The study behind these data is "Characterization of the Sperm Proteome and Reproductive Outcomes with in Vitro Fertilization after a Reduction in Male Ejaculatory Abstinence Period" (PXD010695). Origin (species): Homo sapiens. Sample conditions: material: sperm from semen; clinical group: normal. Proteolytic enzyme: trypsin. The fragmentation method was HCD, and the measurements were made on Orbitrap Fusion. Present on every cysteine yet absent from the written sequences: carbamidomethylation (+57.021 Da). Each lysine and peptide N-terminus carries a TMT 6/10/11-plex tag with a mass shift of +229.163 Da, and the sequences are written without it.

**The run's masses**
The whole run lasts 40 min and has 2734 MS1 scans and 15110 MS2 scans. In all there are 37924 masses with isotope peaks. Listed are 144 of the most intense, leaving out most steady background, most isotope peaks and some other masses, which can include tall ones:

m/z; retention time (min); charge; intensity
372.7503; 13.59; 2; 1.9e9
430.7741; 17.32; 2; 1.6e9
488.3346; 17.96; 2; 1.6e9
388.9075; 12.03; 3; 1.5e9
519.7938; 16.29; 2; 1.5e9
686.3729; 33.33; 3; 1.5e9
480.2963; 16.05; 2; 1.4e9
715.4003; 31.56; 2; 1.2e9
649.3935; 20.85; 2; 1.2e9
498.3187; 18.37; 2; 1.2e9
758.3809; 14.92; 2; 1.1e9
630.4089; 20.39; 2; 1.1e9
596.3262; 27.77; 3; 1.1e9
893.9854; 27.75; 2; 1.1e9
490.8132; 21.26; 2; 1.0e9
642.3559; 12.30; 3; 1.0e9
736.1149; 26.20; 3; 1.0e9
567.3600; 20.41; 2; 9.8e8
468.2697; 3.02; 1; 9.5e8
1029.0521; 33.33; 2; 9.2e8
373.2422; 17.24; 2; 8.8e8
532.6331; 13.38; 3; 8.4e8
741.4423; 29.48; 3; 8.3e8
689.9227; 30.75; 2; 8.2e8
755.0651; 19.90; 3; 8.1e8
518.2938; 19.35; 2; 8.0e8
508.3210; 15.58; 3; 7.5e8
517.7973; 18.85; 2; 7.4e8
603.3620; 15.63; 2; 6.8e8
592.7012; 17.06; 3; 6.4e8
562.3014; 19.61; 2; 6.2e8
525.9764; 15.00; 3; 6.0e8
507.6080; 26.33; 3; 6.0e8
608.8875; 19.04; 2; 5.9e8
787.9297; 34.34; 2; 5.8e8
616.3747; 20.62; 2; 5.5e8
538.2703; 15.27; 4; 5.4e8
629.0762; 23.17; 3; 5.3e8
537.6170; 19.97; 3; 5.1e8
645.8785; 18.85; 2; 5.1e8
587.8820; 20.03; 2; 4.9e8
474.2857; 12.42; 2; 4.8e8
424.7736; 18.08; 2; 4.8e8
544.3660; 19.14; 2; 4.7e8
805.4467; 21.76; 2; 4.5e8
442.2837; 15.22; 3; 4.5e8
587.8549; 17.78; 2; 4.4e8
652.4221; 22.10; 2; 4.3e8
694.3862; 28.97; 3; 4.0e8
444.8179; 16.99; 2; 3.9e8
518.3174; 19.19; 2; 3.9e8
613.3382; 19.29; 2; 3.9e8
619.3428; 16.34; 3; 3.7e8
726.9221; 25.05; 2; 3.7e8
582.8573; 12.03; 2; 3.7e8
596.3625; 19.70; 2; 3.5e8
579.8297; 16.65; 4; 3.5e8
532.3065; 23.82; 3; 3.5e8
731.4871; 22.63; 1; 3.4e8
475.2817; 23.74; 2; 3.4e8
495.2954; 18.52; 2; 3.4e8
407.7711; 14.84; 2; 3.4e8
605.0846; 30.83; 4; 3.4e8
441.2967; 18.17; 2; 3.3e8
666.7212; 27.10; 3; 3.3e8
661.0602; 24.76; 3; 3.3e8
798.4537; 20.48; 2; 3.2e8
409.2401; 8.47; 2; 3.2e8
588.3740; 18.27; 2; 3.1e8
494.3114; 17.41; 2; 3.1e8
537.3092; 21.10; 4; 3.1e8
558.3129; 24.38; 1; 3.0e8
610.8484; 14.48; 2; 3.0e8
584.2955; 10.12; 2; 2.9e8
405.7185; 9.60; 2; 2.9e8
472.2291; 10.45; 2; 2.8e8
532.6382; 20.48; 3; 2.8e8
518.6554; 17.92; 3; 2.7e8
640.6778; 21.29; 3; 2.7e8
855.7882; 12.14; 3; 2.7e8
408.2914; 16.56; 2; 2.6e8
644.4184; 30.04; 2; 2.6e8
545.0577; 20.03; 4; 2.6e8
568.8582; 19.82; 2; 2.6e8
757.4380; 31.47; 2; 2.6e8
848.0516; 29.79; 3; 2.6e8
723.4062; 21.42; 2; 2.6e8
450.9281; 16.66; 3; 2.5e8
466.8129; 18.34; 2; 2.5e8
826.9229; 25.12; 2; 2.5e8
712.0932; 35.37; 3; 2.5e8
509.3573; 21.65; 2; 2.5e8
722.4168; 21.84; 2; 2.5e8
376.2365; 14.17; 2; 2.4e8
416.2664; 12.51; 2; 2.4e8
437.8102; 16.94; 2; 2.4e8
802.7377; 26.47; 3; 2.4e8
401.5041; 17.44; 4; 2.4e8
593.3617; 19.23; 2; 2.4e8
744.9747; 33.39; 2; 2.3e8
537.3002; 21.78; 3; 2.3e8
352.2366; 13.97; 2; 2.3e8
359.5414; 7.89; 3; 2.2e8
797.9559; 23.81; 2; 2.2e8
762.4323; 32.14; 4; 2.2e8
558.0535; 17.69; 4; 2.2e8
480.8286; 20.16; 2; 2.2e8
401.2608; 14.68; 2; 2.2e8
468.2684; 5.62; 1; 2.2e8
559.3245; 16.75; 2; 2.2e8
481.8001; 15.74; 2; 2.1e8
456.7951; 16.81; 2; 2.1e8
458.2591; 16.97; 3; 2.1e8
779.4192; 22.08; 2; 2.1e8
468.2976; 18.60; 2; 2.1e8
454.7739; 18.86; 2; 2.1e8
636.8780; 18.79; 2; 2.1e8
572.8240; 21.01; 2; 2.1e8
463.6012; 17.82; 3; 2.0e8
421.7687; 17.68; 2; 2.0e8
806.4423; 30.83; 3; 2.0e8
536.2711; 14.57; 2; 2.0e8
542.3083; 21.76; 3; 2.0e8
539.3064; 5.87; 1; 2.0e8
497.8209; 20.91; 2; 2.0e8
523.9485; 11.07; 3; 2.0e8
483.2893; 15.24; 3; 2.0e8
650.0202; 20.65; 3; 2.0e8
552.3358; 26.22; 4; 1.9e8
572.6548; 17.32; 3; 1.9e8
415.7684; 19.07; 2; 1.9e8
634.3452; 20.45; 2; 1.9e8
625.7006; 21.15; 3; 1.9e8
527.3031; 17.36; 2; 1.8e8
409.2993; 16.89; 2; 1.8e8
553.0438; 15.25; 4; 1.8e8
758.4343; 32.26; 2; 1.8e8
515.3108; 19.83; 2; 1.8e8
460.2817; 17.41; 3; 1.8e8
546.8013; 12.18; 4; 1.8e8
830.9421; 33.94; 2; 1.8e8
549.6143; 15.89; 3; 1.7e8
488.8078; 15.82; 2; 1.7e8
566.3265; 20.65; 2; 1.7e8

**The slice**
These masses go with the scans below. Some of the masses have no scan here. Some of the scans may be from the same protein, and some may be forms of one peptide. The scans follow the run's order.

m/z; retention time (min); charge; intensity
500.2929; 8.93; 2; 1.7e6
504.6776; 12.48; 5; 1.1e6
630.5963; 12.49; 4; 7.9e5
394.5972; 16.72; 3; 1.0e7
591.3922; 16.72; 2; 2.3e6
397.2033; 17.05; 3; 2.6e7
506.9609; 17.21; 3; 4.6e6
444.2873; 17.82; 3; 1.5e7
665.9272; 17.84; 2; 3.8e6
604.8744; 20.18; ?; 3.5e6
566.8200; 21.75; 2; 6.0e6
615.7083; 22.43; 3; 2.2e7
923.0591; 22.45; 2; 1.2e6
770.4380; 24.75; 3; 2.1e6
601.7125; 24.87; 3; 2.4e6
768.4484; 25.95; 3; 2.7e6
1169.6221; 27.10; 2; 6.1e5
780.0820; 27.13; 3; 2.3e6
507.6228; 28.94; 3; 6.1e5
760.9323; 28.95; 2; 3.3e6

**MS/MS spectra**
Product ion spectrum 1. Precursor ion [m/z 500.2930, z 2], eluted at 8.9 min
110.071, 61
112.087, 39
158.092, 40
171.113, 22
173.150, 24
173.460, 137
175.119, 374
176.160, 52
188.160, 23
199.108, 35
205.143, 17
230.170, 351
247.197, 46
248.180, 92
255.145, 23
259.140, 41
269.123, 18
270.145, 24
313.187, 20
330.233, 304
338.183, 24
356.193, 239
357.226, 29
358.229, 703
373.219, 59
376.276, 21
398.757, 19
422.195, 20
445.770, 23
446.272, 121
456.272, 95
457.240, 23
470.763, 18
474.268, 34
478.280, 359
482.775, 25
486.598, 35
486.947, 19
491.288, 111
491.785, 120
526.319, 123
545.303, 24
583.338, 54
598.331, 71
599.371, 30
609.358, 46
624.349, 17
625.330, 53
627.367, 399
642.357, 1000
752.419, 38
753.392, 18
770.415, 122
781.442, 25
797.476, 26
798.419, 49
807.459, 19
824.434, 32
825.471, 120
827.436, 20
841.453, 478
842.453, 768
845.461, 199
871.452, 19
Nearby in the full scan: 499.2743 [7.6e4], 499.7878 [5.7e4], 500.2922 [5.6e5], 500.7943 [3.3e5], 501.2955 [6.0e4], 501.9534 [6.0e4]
Fragment ions: 175.119 (y1), 373.219 (y3), 474.268 (y4), 545.303 (y5), 642.357 (y6), 358.229 (b1), 526.319 (b3), 627.367 (b4), 825.471 (b6), 158.092 (y1-NH3), 259.140 (y2-NH3), 356.193 (y3-NH3), 457.240 (y4-NH3), 624.349 (y6-H2O), 625.330 (y6-NH3), 609.358 (b4-H2O), 807.459 (b6-H2O), 330.233 (a1), 599.371 (a4), 797.476 (a6), 491.288 (prec-H2O++), 491.785 (prec-NH3++), 171.113 (int(TP-CO)), 199.108 (int(TP)), 270.145 (int(PAT)), 112.087 (imm R-NH3), 230.170 (cleaved tag)
Hits: {"QPATPTR": "95%"}

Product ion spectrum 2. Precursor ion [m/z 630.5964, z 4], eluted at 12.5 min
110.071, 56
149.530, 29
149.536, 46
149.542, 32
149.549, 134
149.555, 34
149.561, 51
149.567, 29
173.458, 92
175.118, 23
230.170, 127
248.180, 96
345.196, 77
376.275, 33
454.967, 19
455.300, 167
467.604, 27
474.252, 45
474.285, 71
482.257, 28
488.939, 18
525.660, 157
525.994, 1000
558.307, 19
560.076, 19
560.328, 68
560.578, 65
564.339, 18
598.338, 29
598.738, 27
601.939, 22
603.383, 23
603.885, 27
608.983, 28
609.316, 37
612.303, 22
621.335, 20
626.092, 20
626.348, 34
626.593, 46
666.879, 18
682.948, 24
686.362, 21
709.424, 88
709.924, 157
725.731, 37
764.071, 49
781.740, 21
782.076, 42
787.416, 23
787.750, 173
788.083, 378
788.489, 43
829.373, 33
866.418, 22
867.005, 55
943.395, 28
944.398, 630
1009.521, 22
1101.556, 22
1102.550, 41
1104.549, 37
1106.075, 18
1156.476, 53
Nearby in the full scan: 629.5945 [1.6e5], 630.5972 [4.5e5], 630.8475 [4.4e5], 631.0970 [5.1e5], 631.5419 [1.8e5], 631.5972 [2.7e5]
Fragment ions: 376.275 (y1), 455.300 (y6+++), 788.489 (y8++), 525.994 (y8+++), 564.339 (y9+++), 725.731 (y13+++), 345.196 (b1), 482.257 (b2), 829.373 (b5), 944.398 (b6), 1156.476 (b8), 686.362 (b12+++), 626.092 (prec-H2O++++), 626.348 (prec-NH3++++), 110.071 (imm H), 230.170 (cleaved tag), 626.593 (prec-NH3++++ isotope)
Hits: {"DHSMEDPDKKGESK": "98%"}

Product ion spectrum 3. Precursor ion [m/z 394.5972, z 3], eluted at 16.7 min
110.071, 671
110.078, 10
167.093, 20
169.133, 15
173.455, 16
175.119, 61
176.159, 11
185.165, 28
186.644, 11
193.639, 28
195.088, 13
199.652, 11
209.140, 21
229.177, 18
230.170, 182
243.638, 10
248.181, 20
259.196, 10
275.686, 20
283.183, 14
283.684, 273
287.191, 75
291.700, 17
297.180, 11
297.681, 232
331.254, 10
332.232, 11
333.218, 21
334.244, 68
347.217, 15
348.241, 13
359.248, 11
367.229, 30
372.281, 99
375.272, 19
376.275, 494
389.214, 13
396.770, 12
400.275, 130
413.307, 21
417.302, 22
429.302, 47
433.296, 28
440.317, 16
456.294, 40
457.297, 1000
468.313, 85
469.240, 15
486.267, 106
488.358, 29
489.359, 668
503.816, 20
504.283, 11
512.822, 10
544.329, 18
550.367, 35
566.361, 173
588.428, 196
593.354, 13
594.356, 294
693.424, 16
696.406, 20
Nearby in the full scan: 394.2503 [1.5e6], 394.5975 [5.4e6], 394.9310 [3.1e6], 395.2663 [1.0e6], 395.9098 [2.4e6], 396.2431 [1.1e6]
Fragment ions: 376.275 (y1), 489.359 (y2), 588.428 (y3), 287.191 (b1), 400.275 (b2), 457.297 (b3), 594.356 (b4), 297.681 (b4++), 693.424 (b5), 347.217 (b5++), 359.248 (y1-NH3), 259.196 (a1), 372.281 (a2), 429.302 (a3), 566.361 (a4), 167.093 (int(GH-CO)), 195.088 (int(GH)), 110.071 (imm H), 230.170 (cleaved tag)
Hits: {"GIGHVIK": "99%"}

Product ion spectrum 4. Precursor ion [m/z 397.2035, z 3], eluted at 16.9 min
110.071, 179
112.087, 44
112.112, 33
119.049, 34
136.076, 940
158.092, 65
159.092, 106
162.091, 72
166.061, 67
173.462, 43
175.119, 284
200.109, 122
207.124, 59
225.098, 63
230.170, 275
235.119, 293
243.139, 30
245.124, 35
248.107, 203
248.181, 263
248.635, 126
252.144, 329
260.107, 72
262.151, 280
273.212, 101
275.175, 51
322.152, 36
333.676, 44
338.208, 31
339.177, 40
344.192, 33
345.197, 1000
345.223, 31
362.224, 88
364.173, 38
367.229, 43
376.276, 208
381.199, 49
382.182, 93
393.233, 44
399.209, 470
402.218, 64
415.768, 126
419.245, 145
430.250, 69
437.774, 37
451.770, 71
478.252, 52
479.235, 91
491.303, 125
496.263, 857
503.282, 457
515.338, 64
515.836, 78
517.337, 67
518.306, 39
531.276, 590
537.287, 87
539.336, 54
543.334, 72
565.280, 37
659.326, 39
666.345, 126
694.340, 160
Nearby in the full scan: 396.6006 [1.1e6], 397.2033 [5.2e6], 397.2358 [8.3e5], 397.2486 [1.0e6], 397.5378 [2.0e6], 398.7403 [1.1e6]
Fragment ions: 175.119 (y1), 262.151 (y2), 399.209 (y3), 200.109 (y3++), 496.263 (y4), 248.635 (y4++), 659.326 (y5), 345.197 (b1), 531.276 (b2), 694.340 (b3), 158.092 (y1-NH3), 245.124 (y2-NH3), 381.199 (y3-H2O), 382.182 (y3-NH3), 478.252 (y4-H2O), 479.235 (y4-NH3), 503.282 (a2), 666.345 (a3), 207.124 (int(PH-CO)), 225.098 (int(HS)), 235.119 (int(PH)), 322.152 (int(PHS)), 110.071 (imm H), 112.087 (imm R-NH3), 136.076 (imm Y), 159.092 (imm W), 230.170 (cleaved tag)
Hits: {"DWYPHSR": "99%"}

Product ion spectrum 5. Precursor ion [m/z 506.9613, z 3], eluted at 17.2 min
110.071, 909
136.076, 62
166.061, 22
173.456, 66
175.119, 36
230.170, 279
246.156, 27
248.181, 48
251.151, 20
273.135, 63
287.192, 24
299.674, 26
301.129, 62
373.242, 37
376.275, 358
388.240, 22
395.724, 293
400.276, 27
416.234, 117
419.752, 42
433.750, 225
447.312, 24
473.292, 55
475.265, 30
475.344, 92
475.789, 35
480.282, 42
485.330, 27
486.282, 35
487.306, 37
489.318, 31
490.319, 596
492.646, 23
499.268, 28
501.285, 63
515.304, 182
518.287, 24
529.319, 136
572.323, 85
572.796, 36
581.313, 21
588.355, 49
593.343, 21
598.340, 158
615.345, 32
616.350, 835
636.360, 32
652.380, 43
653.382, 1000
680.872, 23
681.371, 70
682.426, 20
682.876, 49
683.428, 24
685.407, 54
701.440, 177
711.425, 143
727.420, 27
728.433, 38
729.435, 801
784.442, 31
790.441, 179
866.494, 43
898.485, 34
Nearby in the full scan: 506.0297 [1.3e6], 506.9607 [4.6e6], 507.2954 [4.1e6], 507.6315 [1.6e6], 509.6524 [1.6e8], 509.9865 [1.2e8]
Fragment ions: 376.275 (y1), 490.319 (y2), 653.382 (y3), 790.441 (y4), 395.724 (y4++), 287.192 (b1), 416.234 (b2), 515.304 (b3), 616.350 (b4), 729.435 (b5), 866.494 (b6), 433.750 (b6++), 473.292 (y2-NH3), 636.360 (y3-NH3), 598.340 (b4-H2O), 711.425 (b5-H2O), 388.240 (a2), 487.306 (a3), 588.355 (a4), 701.440 (a5), 501.285 (prec-NH3+++), 251.151 (int(IH)), 273.135 (int(HY-CO)), 301.129 (int(HY)), 110.071 (imm H), 136.076 (imm Y), 230.170 (cleaved tag)
Hits: {"GEVTIHYNK": "99%"}

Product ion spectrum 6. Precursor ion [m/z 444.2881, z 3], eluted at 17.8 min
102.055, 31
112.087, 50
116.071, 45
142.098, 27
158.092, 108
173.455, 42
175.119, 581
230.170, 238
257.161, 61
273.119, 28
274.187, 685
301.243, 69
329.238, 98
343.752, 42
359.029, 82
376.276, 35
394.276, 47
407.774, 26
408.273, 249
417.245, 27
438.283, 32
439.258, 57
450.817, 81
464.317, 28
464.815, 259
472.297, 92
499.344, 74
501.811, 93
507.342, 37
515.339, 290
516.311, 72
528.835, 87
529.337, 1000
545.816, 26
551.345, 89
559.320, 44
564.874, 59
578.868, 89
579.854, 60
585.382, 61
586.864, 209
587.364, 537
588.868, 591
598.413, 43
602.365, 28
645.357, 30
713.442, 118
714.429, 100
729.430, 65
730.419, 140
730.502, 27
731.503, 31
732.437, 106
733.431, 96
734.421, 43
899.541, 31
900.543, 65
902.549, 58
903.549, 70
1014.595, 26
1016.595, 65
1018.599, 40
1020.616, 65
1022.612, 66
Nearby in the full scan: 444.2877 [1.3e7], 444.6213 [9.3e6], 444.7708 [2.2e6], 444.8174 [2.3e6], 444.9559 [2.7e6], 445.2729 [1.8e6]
Fragment ions: 175.119 (y1), 274.187 (y2), 516.311 (y4), 645.357 (y5), 501.811 (y6++), 329.238 (b1), 343.752 (b2++), 408.273 (b3++), 464.815 (b4++), 529.337 (b5++), 578.868 (b6++), 158.092 (y1-NH3), 257.161 (y2-NH3), 301.243 (a1), 438.283 (prec-H2O+++), 729.430 (int(KELE)), 102.055 (imm E), 112.087 (imm R-NH3), 230.170 (cleaved tag)
Hits: {"VKELEVR": "99%"}

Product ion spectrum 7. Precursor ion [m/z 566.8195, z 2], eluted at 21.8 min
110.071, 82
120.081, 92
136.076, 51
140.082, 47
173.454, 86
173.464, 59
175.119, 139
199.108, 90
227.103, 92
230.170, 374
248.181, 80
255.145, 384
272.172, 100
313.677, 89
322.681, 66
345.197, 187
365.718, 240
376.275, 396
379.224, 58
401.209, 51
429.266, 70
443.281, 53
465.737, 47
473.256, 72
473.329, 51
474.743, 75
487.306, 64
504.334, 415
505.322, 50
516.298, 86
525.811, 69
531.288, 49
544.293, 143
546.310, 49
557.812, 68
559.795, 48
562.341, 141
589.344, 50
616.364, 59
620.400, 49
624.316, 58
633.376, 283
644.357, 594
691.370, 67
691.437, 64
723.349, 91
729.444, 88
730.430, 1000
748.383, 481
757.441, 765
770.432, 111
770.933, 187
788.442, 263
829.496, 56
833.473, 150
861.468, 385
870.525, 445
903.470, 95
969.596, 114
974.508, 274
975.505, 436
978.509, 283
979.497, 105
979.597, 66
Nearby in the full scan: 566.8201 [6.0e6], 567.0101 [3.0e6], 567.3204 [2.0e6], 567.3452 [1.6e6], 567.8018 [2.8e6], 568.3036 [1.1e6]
Fragment ions: 175.119 (y1), 272.172 (y2), 589.344 (y5), 788.442 (y7), 345.197 (b1), 473.256 (b2), 544.293 (b3), 748.383 (b5), 861.468 (b6), 255.145 (y2-NH3), 516.298 (a3), 833.473 (a6), 557.812 (prec-H2O++), 120.081 (imm F), 230.170 (cleaved tag)
Hits: {"DQAFGLPR": "99%"}

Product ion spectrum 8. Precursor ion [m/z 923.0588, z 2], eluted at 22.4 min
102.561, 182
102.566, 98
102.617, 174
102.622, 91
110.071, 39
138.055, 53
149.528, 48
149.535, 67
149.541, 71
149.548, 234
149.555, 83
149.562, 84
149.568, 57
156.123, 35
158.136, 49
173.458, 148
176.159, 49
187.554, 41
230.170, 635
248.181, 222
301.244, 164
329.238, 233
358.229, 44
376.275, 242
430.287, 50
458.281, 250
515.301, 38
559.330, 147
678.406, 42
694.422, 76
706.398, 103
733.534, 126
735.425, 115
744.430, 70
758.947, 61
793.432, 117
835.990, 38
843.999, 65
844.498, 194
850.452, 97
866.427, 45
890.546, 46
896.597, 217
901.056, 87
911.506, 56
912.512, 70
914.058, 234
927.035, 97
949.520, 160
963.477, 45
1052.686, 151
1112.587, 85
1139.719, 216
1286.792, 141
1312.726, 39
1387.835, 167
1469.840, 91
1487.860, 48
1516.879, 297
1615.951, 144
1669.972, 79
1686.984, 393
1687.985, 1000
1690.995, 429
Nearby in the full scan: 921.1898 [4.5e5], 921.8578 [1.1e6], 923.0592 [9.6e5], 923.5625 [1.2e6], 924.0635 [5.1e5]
Fragment ions: 376.275 (y1), 733.534 (y2), 896.597 (y3), 1052.686 (y5), 1139.719 (y6), 1286.792 (y7), 1387.835 (y8), 694.422 (y8++), 1516.879 (y9), 758.947 (y9++), 329.238 (b1), 458.281 (b2), 559.330 (b3), 706.398 (b4), 793.432 (b5), 850.452 (b6), 949.520 (b7), 1112.587 (b8), 1469.840 (b9), 735.425 (b9++), 301.244 (a1), 430.287 (a2), 678.406 (a4), 914.058 (prec-H2O++), 230.170 (cleaved tag)
Hits: {"VETFSGVYKK": "99%"}

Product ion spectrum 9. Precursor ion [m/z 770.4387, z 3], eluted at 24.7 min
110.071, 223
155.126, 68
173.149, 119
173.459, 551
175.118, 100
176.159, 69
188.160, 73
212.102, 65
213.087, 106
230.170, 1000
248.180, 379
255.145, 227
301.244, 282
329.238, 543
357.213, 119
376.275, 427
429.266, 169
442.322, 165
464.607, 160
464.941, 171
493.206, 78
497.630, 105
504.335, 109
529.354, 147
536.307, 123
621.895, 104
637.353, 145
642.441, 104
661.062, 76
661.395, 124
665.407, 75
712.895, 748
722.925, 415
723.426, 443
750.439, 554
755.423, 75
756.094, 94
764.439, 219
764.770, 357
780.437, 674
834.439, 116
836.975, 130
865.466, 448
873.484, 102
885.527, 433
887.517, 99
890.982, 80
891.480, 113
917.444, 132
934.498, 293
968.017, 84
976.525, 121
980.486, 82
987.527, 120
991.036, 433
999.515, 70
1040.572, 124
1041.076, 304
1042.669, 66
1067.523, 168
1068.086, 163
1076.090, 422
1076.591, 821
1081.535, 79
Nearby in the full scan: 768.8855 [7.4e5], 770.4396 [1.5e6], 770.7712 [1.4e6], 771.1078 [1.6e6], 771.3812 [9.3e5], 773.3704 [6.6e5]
Fragment ions: 376.275 (y1), 536.307 (y2), 637.353 (y3), 750.439 (y4), 865.466 (y5), 980.486 (y6), 1067.523 (y7), 712.895 (y8++), 834.439 (y10++), 890.982 (y11++), 934.498 (y12++), 991.036 (y13++), 329.238 (b1), 442.322 (b2), 529.354 (b3), 642.441 (b4), 885.527 (b6), 621.895 (b7++), 665.407 (b8++), 722.925 (b9++), 780.437 (b10++), 836.975 (b11++), 301.244 (a1), 764.439 (prec-H2O+++), 764.770 (prec-NH3+++), 230.170 (cleaved tag), 723.426 (b9++ isotope), 891.480 (y11++ isotope)
Hits: {"VLSLQDKSDDLTCK": "99%"}

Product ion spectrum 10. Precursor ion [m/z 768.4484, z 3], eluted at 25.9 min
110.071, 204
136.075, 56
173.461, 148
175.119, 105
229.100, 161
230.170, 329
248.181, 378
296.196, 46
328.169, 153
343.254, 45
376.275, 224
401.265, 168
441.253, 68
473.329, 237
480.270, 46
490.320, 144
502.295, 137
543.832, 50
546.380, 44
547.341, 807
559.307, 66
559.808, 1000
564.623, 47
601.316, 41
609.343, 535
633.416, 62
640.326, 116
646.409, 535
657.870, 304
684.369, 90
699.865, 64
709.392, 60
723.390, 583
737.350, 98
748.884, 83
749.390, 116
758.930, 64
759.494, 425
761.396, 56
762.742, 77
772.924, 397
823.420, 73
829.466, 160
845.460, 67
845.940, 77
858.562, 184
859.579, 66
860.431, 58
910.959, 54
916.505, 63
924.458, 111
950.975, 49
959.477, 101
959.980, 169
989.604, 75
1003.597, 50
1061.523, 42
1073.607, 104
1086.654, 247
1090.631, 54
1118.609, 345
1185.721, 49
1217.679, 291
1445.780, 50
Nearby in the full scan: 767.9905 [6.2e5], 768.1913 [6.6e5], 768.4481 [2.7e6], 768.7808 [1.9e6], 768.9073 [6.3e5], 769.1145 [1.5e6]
Fragment ions: 376.275 (y1), 490.320 (y2), 547.341 (y3), 646.409 (y4), 759.494 (y5), 858.562 (y6), 989.604 (y7), 1086.654 (y8), 543.832 (y8++), 1185.721 (y9), 401.265 (b3++), 502.295 (b5++), 1118.609 (b6), 559.808 (b6++), 1217.679 (b7), 609.343 (b7++), 657.870 (b8++), 1445.780 (b9), 723.390 (b9++), 772.924 (b10++), 829.466 (b11++), 229.100 (int(PM)), 328.169 (int(VPM)), 441.253 (int(PMVL)), 230.170 (cleaved tag)
Hits: {"VKDSDDVPMVLVGNK": "99%"}

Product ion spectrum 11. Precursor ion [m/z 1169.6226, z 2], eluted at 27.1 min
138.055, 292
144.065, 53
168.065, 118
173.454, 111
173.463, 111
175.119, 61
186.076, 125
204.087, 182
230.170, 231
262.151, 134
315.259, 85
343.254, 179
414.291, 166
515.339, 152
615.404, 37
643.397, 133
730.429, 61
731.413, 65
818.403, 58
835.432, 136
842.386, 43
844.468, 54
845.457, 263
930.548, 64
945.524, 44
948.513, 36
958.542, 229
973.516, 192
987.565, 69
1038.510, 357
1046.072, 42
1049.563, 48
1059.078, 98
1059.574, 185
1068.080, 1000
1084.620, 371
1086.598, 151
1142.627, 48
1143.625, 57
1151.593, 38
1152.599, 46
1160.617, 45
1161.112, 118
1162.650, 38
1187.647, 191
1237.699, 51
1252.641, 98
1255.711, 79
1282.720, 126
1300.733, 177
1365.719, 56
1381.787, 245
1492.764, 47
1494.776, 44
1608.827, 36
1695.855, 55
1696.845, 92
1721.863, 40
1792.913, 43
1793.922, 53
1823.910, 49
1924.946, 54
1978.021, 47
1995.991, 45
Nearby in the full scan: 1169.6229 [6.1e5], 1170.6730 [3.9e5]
Fragment ions: 175.119 (y1), 262.151 (y2), 835.432 (y7), 948.513 (y8), 1049.563 (y9), 1162.650 (y10), 1492.764 (y13), 1721.863 (y15), 1792.913 (y16), 343.254 (b1), 414.291 (b2), 515.339 (b3), 643.397 (b4), 730.429 (b5), 844.468 (b6), 973.516 (b7), 1086.598 (b8), 1187.647 (b9), 1300.733 (b10), 818.403 (y7-NH3), 1282.720 (b10-H2O), 315.259 (a1), 615.404 (a4), 945.524 (a7), 138.055 (ox HexNAc fragment), 144.065 (ox HexNAc fragment), 168.065 (ox HexNAc-2H2O), 186.076 (ox HexNAc-H2O), 204.087 (ox HexNAc), 1068.080 (Y0++), 230.170 (cleaved tag), 1793.922 (y16 isotope)
Hits: {"LATQSNEITIPVTFESR + O-linked sugar of composition HexNAc1 (+203.079 Da) (site open)": "90%"}

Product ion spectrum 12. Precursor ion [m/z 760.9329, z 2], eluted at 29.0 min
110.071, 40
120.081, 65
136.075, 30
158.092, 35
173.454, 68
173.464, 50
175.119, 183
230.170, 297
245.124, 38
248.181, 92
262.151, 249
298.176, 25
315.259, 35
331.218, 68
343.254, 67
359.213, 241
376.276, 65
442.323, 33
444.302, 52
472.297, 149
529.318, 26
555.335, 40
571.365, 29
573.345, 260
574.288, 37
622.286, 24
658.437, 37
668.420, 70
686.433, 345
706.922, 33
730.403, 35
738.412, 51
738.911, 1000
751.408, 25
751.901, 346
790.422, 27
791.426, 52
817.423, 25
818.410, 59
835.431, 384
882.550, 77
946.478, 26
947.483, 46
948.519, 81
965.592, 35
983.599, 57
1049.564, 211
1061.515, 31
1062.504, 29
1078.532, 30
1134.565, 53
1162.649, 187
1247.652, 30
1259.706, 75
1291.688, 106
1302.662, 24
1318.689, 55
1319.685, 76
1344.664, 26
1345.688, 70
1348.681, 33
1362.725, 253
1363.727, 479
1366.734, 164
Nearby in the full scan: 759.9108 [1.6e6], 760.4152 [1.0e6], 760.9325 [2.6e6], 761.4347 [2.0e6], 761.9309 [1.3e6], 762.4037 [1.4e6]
Fragment ions: 175.119 (y1), 262.151 (y2), 835.431 (y7), 948.519 (y8), 1049.564 (y9), 1162.649 (y10), 359.213 (b1), 472.297 (b2), 573.345 (b3), 686.433 (b4), 882.550 (b6), 983.599 (b7), 1259.706 (b9), 158.092 (y1-NH3), 245.124 (y2-NH3), 622.286 (y5-NH3), 817.423 (y7-H2O), 818.410 (y7-NH3), 555.335 (b3-H2O), 668.420 (b4-H2O), 965.592 (b7-H2O), 331.218 (a1), 444.302 (a2), 658.437 (a4), 298.176 (int(PVT)), 574.288 (int(PVTFE)), 120.081 (imm F), 230.170 (cleaved tag)
Hits: {"EITIPVTFESR": "99%"}

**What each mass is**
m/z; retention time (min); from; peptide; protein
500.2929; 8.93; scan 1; QPATPTR; DYNC1LI2 (or a close relative)
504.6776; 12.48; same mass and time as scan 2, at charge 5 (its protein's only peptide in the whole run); DHSMEDPDKKGESK; UBE2O (rests on one peptide)
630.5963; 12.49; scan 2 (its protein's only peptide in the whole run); DHSMEDPDKKGESK; UBE2O (rests on one peptide)
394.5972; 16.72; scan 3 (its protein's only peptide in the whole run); GIGHVIK; UPF1 (rests on one peptide)
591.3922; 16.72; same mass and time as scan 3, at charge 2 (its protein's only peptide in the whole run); GIGHVIK; UPF1 (rests on one peptide)
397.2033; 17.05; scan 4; DWYPHSR; HSPB1
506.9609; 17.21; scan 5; GEVTIHYNK; PICK1
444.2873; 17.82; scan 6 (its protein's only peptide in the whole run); VKELEVR; NDUFB5 (or a close relative) (rests on one peptide)
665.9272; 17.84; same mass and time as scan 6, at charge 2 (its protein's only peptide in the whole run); VKELEVR; NDUFB5 (or a close relative) (rests on one peptide)
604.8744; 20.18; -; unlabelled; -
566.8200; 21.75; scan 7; DQAFGLPR; HSPB1
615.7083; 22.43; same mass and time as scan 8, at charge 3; VETFSGVYKK; RPS7
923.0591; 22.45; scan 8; VETFSGVYKK; RPS7
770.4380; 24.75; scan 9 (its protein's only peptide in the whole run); VLSLQDKSDDLTCK; PARS2 (rests on one peptide)
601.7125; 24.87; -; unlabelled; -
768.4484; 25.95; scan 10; VKDSDDVPMVLVGNK; HRAS (or a close relative)
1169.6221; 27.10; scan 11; LATQSNEITIPVTFESR with O-linked sugar of composition HexNAc1 (+203.079 Da); the site is not settled; HSPB1
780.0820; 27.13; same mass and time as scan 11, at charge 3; LATQSNEITIPVTFESR with O-linked sugar of composition HexNAc1 (+203.079 Da) (unlocalised); HSPB1
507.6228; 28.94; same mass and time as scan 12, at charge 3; EITIPVTFESR; HSPB1
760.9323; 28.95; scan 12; EITIPVTFESR; HSPB1

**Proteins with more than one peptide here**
- Scans 4, 7, 11 and 12: 4 peptides of Heat shock protein beta-1 (HSPB1, P04792). These scans cover residues 21-27, 30-37 and 172-188 of its 205 residues.